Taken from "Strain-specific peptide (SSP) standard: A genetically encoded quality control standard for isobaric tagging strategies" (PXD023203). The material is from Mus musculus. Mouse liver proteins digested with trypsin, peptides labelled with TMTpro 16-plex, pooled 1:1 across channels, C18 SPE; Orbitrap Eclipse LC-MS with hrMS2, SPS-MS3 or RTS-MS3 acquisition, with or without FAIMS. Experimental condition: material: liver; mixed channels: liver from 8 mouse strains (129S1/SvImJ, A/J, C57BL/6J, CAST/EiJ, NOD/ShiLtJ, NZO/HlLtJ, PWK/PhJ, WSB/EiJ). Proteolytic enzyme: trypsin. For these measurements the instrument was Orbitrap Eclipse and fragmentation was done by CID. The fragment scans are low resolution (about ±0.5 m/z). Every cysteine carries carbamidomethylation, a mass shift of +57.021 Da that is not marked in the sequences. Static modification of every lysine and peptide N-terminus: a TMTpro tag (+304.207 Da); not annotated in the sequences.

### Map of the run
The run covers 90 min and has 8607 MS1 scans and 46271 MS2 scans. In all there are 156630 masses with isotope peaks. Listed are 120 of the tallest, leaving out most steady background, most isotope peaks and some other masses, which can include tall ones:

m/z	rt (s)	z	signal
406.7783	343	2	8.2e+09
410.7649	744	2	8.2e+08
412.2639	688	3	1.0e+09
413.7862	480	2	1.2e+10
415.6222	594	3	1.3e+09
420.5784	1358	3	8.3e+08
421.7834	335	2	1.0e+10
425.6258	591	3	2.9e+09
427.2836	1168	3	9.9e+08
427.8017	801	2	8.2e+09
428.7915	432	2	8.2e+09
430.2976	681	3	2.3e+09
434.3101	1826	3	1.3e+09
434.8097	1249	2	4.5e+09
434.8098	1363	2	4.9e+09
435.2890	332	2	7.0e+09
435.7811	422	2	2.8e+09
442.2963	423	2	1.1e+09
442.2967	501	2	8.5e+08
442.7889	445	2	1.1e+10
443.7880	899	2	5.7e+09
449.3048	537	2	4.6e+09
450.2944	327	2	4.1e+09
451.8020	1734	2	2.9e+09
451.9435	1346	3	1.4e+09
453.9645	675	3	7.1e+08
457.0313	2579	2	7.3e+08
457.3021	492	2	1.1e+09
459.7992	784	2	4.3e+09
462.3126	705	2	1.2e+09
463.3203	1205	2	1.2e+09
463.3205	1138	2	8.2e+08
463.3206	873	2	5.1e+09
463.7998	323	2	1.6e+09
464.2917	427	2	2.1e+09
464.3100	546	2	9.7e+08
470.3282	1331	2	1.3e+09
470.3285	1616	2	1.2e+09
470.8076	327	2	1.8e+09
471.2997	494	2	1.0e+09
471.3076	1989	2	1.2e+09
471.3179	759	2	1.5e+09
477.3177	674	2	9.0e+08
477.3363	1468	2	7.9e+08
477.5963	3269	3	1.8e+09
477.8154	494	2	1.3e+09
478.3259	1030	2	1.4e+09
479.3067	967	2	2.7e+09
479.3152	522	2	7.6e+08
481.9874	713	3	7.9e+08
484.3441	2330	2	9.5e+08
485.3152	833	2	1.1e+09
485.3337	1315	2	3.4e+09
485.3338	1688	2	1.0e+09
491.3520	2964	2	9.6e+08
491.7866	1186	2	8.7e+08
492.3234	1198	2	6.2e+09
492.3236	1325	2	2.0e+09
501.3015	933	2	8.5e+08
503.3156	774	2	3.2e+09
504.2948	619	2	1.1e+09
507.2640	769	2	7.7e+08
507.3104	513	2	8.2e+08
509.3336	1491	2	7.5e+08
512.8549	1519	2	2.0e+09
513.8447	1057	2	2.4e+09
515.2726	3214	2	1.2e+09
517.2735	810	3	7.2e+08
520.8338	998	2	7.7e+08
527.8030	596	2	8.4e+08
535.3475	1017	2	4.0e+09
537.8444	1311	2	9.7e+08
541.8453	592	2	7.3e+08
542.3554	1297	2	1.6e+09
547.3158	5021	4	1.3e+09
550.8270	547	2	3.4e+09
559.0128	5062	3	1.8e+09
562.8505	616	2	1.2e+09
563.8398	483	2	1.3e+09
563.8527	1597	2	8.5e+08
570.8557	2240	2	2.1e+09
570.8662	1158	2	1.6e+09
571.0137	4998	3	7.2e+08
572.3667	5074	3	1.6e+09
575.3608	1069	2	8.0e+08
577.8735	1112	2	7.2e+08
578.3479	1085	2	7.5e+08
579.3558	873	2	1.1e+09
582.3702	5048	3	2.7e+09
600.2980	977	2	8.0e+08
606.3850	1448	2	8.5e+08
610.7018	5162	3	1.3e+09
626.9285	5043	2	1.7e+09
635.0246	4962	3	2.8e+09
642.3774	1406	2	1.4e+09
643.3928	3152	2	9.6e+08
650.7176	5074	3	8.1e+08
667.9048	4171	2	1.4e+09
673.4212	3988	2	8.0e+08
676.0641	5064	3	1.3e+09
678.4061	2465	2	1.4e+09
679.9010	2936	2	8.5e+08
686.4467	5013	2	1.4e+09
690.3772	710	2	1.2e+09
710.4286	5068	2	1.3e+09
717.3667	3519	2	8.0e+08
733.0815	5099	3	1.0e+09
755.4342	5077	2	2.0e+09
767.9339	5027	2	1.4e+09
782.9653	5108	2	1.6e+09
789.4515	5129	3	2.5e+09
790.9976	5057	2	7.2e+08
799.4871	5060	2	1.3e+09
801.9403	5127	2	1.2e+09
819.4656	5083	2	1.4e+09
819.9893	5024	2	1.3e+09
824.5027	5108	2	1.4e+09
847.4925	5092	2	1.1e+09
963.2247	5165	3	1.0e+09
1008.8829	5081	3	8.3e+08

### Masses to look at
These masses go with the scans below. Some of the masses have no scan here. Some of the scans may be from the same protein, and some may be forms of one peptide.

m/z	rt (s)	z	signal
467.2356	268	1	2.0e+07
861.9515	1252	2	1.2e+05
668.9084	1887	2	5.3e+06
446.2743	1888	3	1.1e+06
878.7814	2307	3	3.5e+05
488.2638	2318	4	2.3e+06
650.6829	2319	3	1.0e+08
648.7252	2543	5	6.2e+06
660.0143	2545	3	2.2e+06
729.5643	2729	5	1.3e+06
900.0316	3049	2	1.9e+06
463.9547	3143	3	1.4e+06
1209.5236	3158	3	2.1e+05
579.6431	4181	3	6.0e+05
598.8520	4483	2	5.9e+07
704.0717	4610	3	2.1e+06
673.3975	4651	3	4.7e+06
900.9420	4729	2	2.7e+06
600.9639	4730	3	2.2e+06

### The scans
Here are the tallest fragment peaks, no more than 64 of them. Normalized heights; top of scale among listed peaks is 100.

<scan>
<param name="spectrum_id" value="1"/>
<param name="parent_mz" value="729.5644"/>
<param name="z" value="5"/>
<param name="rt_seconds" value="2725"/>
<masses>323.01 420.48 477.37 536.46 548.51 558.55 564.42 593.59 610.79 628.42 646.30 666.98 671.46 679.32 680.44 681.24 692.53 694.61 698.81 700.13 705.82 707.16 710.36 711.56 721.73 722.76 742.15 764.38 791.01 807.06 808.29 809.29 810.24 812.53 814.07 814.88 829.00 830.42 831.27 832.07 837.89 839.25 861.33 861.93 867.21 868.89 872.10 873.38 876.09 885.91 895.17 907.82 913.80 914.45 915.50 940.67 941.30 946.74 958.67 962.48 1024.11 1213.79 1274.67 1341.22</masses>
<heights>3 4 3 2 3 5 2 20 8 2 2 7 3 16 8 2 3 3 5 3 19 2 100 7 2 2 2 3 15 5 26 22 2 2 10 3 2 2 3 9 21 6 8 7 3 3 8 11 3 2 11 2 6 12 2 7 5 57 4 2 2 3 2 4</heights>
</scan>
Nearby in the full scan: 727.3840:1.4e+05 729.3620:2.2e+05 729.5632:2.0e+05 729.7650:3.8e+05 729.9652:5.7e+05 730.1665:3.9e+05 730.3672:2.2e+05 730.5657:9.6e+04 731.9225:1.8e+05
Assigned peaks: 872.10 (y(16)++), 1024.11 (y(19)++ +CGS), 1274.67 (b(21)++)
Proposed peptide: LAFLFYGLLLAACGSVTM[Oxidation]SN[Deamidated]PGESSFDLADR
Confidence in the match: doubtful
Protein: Extracellular superoxide dismutase [Cu-Zn] (Sod3, O09164), if the peptide is right

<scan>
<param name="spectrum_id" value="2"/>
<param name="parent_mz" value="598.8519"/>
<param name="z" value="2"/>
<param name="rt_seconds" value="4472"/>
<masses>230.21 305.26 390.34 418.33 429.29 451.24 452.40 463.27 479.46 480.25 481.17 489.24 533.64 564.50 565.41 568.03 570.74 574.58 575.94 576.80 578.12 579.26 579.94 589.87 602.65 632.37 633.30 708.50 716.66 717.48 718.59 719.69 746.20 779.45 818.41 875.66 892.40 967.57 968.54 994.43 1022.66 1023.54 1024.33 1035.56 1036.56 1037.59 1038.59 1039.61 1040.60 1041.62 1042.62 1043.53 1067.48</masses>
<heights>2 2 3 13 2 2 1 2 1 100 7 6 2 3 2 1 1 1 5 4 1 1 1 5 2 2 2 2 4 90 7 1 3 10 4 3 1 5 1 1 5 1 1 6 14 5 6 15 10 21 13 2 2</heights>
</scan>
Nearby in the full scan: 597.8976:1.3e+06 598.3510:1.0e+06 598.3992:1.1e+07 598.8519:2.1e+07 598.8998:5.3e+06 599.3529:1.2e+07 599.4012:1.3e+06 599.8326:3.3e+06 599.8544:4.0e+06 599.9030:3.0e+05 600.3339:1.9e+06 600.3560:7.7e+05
Assigned peaks: 480.25 (y(4)), 779.45 (y(7) +AID), 418.33 (b(1) +I), 489.24 (b(2) +A), 717.48 (b(4) +ID), 818.41 (b(5) +T), 875.66 (b(6) +G), 1022.66 (b(7) +F), 390.34 (a(1)), 589.87 (precursor-H2O++), 481.17 (y(4) iso1), 718.59 (b(4) iso1), 1023.54 (b(7) iso1)
Proposed peptide: IAIDTGFR
Confidence in the match: confident
Protein: 3-alpha-hydroxysteroid dehydrogenase type 1 (Akr1c14, Q91WT7)

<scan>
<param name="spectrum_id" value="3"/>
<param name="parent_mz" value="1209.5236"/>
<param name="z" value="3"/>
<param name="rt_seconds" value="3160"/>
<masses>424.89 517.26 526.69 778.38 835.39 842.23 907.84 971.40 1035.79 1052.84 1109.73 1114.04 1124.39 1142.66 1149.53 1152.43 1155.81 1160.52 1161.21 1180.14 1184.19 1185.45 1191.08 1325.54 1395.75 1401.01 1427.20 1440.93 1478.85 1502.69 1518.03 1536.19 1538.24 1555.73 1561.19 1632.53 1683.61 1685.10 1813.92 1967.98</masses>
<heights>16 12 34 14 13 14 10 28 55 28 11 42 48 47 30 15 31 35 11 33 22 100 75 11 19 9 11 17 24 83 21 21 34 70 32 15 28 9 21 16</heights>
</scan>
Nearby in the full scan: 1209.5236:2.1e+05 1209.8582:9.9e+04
Assigned peaks: 1325.54 (y(9)), 1440.93 (y(10) +D), 1555.73 (y(11) +D), 1685.10 (y(12) +E), 1052.84 (b(7)), 1813.92 (b(14)), 907.84 (b(14)++), 971.40 (b(15)++ +Q), 1967.98 (y(15)-NH3), 1538.24 (y(25)-H2O++)
Proposed peptide: DLGHPVEEEDESGDQEDDDDEIDDGDK at M+1
Confidence in the match: tentative
Protein: General vesicular transport factor p115 (Uso1, Q9Z1Z0), if the peptide is right

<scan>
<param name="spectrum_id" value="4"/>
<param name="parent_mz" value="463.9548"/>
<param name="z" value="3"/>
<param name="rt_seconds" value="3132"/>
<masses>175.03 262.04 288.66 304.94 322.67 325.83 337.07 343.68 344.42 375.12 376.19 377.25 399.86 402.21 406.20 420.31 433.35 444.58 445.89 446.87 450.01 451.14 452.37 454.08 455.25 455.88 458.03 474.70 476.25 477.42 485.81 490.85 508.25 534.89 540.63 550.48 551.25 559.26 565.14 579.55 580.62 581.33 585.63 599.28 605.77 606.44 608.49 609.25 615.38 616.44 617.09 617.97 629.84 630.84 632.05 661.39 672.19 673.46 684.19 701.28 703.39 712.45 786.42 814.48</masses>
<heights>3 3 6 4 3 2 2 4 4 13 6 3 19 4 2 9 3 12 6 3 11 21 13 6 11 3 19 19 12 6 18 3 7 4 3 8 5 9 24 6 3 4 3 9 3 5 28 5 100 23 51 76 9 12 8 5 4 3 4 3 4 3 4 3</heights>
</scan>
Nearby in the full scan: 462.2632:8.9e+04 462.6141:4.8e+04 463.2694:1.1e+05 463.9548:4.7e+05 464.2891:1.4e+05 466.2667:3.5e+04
Assigned peaks: 175.03 (y(1) +R), 375.12 (y(3) +LS), 814.48 (y(7)), 485.81 (y(8)++ +R), 420.31 (b(1) +D), 565.14 (b(7)++), 608.49 (b(8)++ +S), 450.01 (b(5)-H2O++), 458.03 (precursor-H2O+++)
Proposed peptide: DRINIVLSR
Confidence in the match: confident
Protein: Dihydrofolate reductase (Dhfr, P00375)

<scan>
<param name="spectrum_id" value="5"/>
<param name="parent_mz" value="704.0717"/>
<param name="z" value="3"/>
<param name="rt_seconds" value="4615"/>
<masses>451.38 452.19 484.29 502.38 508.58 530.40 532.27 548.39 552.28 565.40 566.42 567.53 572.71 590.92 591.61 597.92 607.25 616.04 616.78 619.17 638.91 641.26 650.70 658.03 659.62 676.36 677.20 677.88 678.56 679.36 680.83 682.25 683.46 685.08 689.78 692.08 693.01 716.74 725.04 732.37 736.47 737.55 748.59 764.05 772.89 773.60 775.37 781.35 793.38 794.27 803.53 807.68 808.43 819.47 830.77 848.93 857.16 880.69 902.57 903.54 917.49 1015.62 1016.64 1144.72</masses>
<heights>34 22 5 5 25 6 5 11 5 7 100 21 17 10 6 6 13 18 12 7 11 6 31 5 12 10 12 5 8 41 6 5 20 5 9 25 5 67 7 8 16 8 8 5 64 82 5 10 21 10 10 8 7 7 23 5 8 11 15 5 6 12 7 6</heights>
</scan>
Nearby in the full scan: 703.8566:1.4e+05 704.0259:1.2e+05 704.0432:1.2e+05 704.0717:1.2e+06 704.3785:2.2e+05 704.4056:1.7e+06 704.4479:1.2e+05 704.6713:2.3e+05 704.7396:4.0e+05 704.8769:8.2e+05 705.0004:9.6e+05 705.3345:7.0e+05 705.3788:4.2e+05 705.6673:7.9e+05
Assigned peaks: 451.38 (y(1) +K), 566.42 (y(2) +S[Formyl]), 679.36 (y(3) +L), 736.47 (y(4) +G), 793.38 (y(5) +G), 484.29 (y(7)++ +SS), 803.53 (b(4)), 902.57 (b(5) +V), 1015.62 (b(6) +I), 572.71 (b(7)++ +Q), 616.04 (b(8)++ +S), 659.62 (b(9)++ +S), 716.74 (b(11)++ +GG), 772.89 (b(12)++ +L), 650.70 (b(9)-H2O++), 764.05 (b(12)-H2O++), 548.39 (y(8)++ or y(2)-H2O), 567.53 (y(2) iso1), 737.55 (y(4) iso1), 794.27 (y(5) iso1), 903.54 (b(5) iso1), 1016.64 (b(6) iso1)
Proposed peptide: EQQIVIQSSGGLS[Formyl]K
Confidence in the match: fairly confident
Protein: Stress-70 protein, mitochondrial (Hspa9, P38647)

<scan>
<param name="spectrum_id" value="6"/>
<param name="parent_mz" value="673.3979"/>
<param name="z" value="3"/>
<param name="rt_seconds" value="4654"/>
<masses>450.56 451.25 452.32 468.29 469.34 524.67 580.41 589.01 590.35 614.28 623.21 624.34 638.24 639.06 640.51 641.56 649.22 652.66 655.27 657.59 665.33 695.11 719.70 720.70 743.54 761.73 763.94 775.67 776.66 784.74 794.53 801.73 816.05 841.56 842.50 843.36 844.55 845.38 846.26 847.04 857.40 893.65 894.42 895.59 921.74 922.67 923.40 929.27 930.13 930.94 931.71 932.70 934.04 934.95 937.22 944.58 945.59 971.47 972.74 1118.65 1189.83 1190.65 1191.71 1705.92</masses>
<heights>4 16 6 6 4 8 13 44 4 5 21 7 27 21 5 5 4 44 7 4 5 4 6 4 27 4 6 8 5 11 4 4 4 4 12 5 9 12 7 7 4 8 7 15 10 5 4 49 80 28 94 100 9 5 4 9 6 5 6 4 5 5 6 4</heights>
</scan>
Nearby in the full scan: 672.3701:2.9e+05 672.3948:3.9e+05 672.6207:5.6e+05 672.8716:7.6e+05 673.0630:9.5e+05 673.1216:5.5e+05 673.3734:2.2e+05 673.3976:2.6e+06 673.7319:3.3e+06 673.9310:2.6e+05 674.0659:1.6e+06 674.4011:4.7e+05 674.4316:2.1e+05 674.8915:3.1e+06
Assigned peaks: 451.25 (y(1) +K), 580.41 (y(2) +E), 743.54 (y(3) +Y), 842.50 (y(4) +V), 971.47 (y(5) +E), 1118.65 (y(6) +F), 468.29 (b(1) +Y), 524.67 (b(3)++ +KF), 589.01 (b(4)++ +E), 638.24 (b(5)++ +V), 784.74 (b(7)++ +YE), 775.67 (b(7)-H2O++), 452.32 (y(1) iso1), 843.36 (y(4) iso1)
Proposed peptide: YKFEVYEK
Confidence in the match: confident
Protein: Dihydrofolate reductase (Dhfr, P00375)

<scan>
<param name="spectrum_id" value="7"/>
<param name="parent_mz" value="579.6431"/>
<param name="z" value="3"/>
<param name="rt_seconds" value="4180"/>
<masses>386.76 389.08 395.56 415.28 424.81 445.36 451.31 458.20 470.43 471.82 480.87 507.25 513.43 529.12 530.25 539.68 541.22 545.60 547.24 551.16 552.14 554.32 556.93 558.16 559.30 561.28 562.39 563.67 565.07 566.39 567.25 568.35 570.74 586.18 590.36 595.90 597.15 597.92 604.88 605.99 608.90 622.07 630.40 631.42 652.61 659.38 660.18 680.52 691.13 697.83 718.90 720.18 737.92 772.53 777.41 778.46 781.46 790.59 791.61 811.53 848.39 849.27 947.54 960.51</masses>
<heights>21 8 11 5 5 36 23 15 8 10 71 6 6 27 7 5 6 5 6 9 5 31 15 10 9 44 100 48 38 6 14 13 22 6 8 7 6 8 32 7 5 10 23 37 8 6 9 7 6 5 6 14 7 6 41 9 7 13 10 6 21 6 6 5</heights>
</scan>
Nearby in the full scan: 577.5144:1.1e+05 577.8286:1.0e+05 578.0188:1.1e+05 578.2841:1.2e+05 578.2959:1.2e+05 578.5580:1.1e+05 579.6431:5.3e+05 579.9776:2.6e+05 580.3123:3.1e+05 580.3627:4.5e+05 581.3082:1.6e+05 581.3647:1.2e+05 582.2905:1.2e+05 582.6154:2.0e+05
Assigned peaks: 458.20 (y(4)), 529.12 (y(5) +A), 630.40 (y(6) +T), 777.41 (y(7) +F), 389.08 (y(7)++), 848.39 (y(8) +A), 424.81 (y(8)++), 947.54 (y(9) +V), 567.25 (y(11)++ +SV), 507.25 (b(2) +TT), 790.59 (b(5) +PSV), 960.51 (b(7) +VA), 480.87 (b(7)++), 554.32 (b(8)++ +F), 604.88 (b(9)++ +T), 772.53 (b(5)-H2O), 471.82 (b(7)-H2O++), 631.42 (b(10)-H2O++), 530.25 (y(5) iso1), 778.46 (y(7) iso1), 849.27 (y(8) iso1)
Proposed peptide: TTPSVVAFTADGE[Dehydrated]R
Confidence in the match: tentative
Lower-ranked matches: TTPSVVAFT[Dehydrated]ADGER (doubtful); TTPSVVAFTAD[Dehydrated]GER (doubtful)
Protein: Stress-70 protein, mitochondrial (Hspa9, P38647)

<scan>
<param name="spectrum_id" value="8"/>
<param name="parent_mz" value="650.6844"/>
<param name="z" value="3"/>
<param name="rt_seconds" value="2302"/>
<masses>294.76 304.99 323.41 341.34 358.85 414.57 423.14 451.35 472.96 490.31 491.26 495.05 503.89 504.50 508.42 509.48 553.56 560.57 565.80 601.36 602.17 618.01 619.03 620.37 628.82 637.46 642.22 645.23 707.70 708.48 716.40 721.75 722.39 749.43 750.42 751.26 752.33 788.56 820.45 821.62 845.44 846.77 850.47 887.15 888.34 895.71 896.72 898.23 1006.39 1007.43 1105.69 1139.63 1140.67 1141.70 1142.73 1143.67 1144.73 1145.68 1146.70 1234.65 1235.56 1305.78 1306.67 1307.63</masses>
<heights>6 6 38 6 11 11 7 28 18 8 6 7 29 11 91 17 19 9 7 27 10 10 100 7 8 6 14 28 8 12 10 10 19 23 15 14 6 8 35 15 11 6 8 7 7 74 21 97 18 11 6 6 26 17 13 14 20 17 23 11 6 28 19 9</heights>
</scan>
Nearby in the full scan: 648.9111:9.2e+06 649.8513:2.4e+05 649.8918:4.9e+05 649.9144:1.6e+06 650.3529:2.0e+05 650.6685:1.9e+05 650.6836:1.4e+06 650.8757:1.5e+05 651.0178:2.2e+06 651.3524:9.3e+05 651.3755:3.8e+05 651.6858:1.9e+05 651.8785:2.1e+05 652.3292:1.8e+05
Assigned peaks: 451.35 (y(1) +K), 508.42 (y(2) +G), 323.41 (y(3)++ +H), 716.40 (y(4) +A), 358.85 (y(4)++), 845.44 (y(5) +E), 472.96 (y(6)++ +V), 565.80 (y(7)++ +W), 601.36 (y(8)++ +A), 749.43 (b(5)), 820.45 (b(6) +A), 1006.39 (b(7) +W), 503.89 (b(7)++), 1105.69 (b(8) +V), 553.56 (b(8)++), 1234.65 (b(9) +E), 618.01 (b(9)++), 1305.78 (b(10) +A), 721.75 (b(11)++ +H), 509.48 (y(2) iso1), 821.62 (b(6) iso1), 1007.43 (b(7) iso1), 1235.56 (b(9) iso1), 1306.67 (b(10) iso1)
Proposed peptide: ASNGDAWVEAHGK
Confidence in the match: confident
Protein: Stress-70 protein, mitochondrial (Hspa9, P38647)

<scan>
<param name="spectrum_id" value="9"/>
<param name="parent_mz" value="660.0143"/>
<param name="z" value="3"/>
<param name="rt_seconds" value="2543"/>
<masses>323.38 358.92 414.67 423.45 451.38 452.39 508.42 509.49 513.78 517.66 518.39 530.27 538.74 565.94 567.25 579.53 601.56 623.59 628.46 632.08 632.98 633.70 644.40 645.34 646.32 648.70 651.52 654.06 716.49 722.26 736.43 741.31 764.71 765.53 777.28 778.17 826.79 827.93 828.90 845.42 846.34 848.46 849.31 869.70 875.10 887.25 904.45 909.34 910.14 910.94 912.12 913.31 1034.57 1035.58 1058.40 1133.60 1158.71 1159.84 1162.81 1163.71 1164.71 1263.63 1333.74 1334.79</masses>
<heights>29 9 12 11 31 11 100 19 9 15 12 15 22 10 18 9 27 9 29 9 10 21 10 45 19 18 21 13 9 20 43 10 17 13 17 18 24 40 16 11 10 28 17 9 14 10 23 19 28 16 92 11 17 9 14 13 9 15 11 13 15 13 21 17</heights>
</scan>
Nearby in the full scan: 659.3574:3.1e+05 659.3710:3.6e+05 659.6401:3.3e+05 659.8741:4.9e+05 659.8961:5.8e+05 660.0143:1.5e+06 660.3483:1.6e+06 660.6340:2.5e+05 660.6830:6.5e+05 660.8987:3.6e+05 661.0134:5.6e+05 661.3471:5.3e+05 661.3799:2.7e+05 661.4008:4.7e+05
Against scan 8, this peptide measures about 27.99 Da heavier. Shared peaks include scan 8's y(1), y(2), y(3)++, y(4), y(4)++, y(5), y(7)++ and y(8)++. Moved by the same mass, divided by the ion's charge: that scan's b(6) to 848.46, b(7) to 1034.57, b(8) to 1133.60, b(8)++ to 567.25, b(9)++ to 632.08.
Assigned peaks: 451.38 (y(1) +K), 508.42 (y(2) +G), 323.38 (y(3)++ +H), 716.49 (y(4) +A), 358.92 (y(4)++), 845.42 (y(5) +E), 423.45 (y(5)++), 565.94 (y(7)++ +WV), 601.56 (y(8)++ +A), 848.46 (b(6)), 1034.57 (b(7) +W), 1133.60 (b(8) +V), 567.25 (b(8)++), 632.08 (b(9)++ +E), 1333.74 (b(10) +A), 764.71 (b(12)++ +HG), 628.46 (y(3)-NH3), 644.40 (b(4)-H2O), 645.34 (y(3) or b(4)-NH3), 654.06 (precursor-H2O+++), 452.39 (y(1) iso1), 509.49 (y(2) iso1), 849.31 (b(6) iso1), 1035.58 (b(7) iso1), 1334.79 (b(10) iso1)
Proposed peptide: AS[Formyl]NGDAWVEAHGK
Confidence in the match: fairly confident
Protein: Stress-70 protein, mitochondrial (Hspa9, P38647)

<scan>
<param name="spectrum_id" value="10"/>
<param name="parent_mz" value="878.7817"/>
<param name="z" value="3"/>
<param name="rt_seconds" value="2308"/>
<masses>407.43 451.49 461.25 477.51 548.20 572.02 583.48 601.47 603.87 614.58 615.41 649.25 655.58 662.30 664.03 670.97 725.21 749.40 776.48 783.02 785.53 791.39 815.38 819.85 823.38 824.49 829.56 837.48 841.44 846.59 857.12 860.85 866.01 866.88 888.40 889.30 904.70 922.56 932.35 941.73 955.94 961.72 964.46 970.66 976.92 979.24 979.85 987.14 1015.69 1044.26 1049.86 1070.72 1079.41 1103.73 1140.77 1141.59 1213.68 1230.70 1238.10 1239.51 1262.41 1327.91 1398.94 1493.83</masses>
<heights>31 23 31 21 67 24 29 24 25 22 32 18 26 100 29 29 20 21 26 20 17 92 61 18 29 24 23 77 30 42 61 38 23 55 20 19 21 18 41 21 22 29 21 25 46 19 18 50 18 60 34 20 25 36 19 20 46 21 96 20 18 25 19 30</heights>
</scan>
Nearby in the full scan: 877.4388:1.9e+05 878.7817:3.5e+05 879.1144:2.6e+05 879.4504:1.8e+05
Assigned peaks: 451.49 (y(1) +K), 548.20 (y(2) +P), 662.30 (y(4) +GG), 791.39 (y(5) +E), 904.70 (y(6) +L), 961.72 (y(7) +G), 603.87 (y(10)++ +SGT), 1079.41 (y(19)++), 841.44 (b(5)), 1213.68 (b(9)), 837.48 (b(14)++), 866.01 (b(15)++ +G), 922.56 (b(16)++ +L), 987.14 (b(17)++ +E), 1015.69 (b(18)++ +G), 1044.26 (b(19)++ +G), 1070.72 (y(19)-H2O++), 823.38 (b(5)-H2O), 749.40 (b(12)-H2O++)
Proposed peptide: GDLNHEGDANTSGTGLEGGPK
Confidence in the match: confident
Protein: Tether containing UBX domain for GLUT4 (Aspscr1, Q8VBT9)

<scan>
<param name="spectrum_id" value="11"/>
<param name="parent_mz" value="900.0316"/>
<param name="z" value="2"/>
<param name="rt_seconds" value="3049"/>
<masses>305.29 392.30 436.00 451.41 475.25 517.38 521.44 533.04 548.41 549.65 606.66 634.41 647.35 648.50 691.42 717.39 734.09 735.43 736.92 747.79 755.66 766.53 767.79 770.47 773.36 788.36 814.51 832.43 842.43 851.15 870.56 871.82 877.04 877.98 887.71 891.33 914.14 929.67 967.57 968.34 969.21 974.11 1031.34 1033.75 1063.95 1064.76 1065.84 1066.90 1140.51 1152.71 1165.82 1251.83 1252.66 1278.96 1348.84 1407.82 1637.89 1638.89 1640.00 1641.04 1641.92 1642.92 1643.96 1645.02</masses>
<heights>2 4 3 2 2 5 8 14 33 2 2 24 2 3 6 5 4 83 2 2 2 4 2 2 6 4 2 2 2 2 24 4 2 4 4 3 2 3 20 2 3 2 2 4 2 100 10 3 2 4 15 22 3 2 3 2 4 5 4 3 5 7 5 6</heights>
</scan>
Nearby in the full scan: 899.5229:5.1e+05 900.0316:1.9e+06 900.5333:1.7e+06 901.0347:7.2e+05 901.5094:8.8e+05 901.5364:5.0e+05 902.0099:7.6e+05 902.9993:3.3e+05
Assigned peaks: 451.41 (y(1) +K), 548.41 (y(2) +P), 773.36 (y(4) +PQ), 870.56 (y(5) +P), 436.00 (y(5)++), 967.57 (y(6) +P), 1064.76 (y(7) +P), 533.04 (y(7)++), 1165.82 (y(8) +T), 1407.82 (y(10) +EI), 392.30 (b(1) +S), 521.44 (b(2) +E), 634.41 (b(3) +I), 735.43 (b(4) +T), 832.43 (b(5) +P), 929.67 (b(6) +P), 1251.83 (b(9) +PPQ), 1348.84 (b(10) +P), 717.39 (b(4)-H2O), 814.51 (b(5)-H2O), 1065.84 (y(7) iso1), 1252.66 (b(9) iso1)
Proposed peptide: SEITPPPPQPK
Confidence in the match: confident
Protein: Lipoamide acyltransferase component of branched-chain alpha-keto acid dehydrogenase complex, mitochondrial (Dbt, P53395)

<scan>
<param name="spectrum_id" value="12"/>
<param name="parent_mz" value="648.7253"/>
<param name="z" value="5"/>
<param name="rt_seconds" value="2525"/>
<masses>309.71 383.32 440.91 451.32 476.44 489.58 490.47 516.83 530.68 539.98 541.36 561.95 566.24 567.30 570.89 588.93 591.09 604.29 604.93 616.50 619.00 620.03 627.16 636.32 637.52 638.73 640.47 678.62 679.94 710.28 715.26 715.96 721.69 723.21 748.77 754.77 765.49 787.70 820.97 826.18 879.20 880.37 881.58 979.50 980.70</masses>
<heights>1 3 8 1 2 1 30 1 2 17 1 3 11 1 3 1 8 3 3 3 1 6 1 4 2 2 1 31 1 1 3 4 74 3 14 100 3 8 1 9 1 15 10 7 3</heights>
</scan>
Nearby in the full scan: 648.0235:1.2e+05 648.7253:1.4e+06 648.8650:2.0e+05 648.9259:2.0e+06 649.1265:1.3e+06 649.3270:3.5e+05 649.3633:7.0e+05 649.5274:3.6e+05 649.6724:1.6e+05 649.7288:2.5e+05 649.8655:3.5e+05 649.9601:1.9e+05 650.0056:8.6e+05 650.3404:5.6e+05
Assigned peaks: 678.62 (y(15)+++), 721.69 (y(16)+++ +E), 754.77 (y(17)+++ +V), 787.70 (y(18)+++ +V), 826.18 (y(19)+++ +D), 636.32 (b(3) +DSE), 765.49 (b(4) +E), 880.37 (b(5) +D), 440.91 (b(5)++), 979.50 (b(6) +V), 490.47 (b(6)++), 539.98 (b(7)++ +V), 748.77 (y(17)-H2O+++ or y(17)-NH3+++)
Proposed peptide: DSEEDVVETPAVSHDEHTHQEIK
Confidence in the match: fairly confident
Protein: Lipoamide acyltransferase component of branched-chain alpha-keto acid dehydrogenase complex, mitochondrial (Dbt, P53395)

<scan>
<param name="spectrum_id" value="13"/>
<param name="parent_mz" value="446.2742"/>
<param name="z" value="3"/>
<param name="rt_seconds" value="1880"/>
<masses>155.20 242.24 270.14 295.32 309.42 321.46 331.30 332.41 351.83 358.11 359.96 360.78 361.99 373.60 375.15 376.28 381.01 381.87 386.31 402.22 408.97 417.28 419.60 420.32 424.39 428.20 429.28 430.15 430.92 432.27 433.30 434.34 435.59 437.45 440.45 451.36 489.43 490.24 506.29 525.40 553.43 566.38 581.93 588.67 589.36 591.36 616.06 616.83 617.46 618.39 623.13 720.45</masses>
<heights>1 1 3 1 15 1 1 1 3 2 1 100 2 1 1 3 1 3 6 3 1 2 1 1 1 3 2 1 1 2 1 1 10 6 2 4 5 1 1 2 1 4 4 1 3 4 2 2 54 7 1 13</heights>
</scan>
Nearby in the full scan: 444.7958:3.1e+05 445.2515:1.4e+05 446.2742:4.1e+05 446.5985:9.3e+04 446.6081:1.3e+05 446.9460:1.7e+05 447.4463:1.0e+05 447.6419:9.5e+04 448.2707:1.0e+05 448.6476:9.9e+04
Assigned peaks: 451.36 (y(1) +K), 566.38 (y(2) +D), 720.45 (y(4) +PG), 360.78 (y(4)++), 376.28 (b(1) +A), 489.43 (b(2) +L), 617.46 (b(3) +Q), 309.42 (b(3)++), 386.31 (b(5)++ +PG), 351.83 (y(4)-H2O++), 589.36 (a(3)), 490.24 (b(2) iso1), 618.39 (b(3) iso1)
Proposed peptide: ALQPGDK
Confidence in the match: confident
Protein: 3-alpha-hydroxysteroid dehydrogenase type 1 (Akr1c14, Q91WT7)

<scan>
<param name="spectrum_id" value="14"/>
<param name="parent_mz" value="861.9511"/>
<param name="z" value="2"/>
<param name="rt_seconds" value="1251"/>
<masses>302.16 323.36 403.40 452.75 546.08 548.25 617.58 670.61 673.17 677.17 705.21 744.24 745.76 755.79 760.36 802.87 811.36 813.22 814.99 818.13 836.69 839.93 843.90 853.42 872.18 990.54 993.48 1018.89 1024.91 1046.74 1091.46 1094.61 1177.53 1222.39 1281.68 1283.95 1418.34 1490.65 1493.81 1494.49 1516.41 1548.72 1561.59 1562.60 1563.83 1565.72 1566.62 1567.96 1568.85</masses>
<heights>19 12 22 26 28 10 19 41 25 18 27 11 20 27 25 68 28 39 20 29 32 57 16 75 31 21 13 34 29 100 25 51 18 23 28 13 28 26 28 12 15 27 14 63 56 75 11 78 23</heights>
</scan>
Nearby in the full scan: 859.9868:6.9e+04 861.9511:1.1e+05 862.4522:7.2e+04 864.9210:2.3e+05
Assigned peaks: 546.08 (y(5)), 872.18 (y(9)), 1046.74 (y(11) +SS), 548.25 (b(3) +EGG), 677.17 (b(4) +E), 993.48 (b(8)), 1177.53 (b(10) +LA), 1548.72 (b(14))
Proposed peptide: EGGESSAALATAQAR
Confidence in the match: confident
Protein: Tetratricopeptide repeat protein 32 (Ttc32, Q9DAC7)

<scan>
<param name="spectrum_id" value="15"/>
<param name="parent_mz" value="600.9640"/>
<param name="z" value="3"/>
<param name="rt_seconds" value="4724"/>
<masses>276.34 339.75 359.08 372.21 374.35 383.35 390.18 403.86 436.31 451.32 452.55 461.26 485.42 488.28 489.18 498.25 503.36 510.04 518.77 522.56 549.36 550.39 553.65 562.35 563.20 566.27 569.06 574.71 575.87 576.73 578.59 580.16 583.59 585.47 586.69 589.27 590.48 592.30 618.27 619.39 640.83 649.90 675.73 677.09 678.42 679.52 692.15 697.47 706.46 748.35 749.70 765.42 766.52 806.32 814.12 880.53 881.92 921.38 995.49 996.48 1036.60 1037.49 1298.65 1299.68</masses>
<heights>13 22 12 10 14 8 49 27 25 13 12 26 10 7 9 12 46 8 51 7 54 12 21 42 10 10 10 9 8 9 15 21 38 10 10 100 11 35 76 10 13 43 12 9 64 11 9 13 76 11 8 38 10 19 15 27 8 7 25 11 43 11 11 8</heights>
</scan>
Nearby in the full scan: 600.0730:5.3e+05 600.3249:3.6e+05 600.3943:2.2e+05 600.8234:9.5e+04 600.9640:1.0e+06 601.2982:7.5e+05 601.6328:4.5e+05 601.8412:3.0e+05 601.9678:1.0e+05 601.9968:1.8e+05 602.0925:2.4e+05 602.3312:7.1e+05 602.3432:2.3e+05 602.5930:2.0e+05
Assigned peaks: 276.34 (y(2) +TR), 390.18 (y(3) +N), 503.36 (y(4) +I), 618.27 (y(5) +D), 765.42 (y(6) +F), 383.35 (y(6)++), 880.53 (y(7) +D), 995.49 (y(8) +D), 498.25 (y(8)++), 562.35 (y(9)++ +Q), 436.31 (b(1) +M), 549.36 (b(2) +I), 678.42 (b(3) +E), 921.38 (b(5) +QD), 1036.60 (b(6) +D), 518.77 (b(6)++), 592.30 (b(7)++ +F), 1298.65 (b(8) +D), 649.90 (b(8)++), 706.46 (b(9)++ +I), 814.12 (b(11)++ +NT), 372.21 (y(3)-H2O), 485.42 (y(4)-H2O), 374.35 (y(6)-H2O++), 510.04 (b(6)-H2O++), 583.59 (b(7)-H2O++), 640.83 (b(8)-H2O++), 697.47 (b(9)-H2O++), 550.39 (b(2) iso1), 619.39 (y(5) iso1), 679.52 (b(3) iso1), 766.52 (y(6) iso1), 996.48 (y(8) iso1), 1037.49 (b(6) iso1), 1299.68 (b(8) iso1)
Proposed peptide: MIEQDDFDINTR
Confidence in the match: confident
Protein: Bifunctional UDP-N-acetylglucosamine 2-epimerase/N-acetylmannosamine kinase (Gne, Q91WG8)

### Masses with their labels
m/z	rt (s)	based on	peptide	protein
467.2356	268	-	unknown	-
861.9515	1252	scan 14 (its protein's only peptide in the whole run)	EGGESSAALATAQAR	Ttc32 (rests on one peptide)
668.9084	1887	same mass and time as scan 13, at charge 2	ALQPGDK	Akr1c14
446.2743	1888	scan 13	ALQPGDK	Akr1c14
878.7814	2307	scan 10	GDLNHEGDANTSGTGLEGGPK	Aspscr1
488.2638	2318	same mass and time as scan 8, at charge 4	ASNGDAWVEAHGK	Hspa9
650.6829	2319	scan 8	ASNGDAWVEAHGK	Hspa9
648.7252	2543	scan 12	DSEEDVVETPAVSHDEHTHQEIK	Dbt
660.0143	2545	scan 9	AS[Formyl]NGDAWVEAHGK	Hspa9
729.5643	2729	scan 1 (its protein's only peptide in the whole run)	LAFLFYGLLLAACGSVTM[Oxidation]SN[Deamidated]PGESSFDLADR (only a guess)	Sod3, if the peptide is right (rests on one peptide)
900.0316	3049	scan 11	SEITPPPPQPK	Dbt
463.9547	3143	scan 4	DRINIVLSR	Dhfr
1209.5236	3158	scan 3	DLGHPVEEEDESGDQEDDDDEIDDGDK at M+1 (uncertain)	Uso1, if the peptide is right
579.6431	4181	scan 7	TTPSVVAFTADGE[Dehydrated]R (site uncertain)	Hspa9
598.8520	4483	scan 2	IAIDTGFR	Akr1c14
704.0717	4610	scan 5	EQQIVIQSSGGLS[Formyl]K	Hspa9
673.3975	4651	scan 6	YKFEVYEK	Dhfr
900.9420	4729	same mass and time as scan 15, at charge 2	MIEQDDFDINTR	Gne
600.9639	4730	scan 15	MIEQDDFDINTR	Gne

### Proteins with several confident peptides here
- Scans 2 and 13: 2 peptides of 3-alpha-hydroxysteroid dehydrogenase type 1 (Akr1c14, Q91WT7). These scans cover residues 40-47 and 121-127 of its 323 residues.
- Scans 4 and 6: 2 peptides of Dihydrofolate reductase (Dhfr, P00375). These scans cover residues 70-78 and 178-185 of its 187 residues.
- Scans 5, 7, 8 and 9: 3 peptides of Stress-70 protein, mitochondrial (Hspa9, P38647). These scans cover residues 86-99, 147-159 and 542-555 of its 679 residues.
- Scans 11 and 12: 2 peptides of Lipoamide acyltransferase component of branched-chain alpha-keto acid dehydrogenase complex, mitochondrial (Dbt, P53395). These scans cover residues 145-167 and 223-233 of its 482 residues.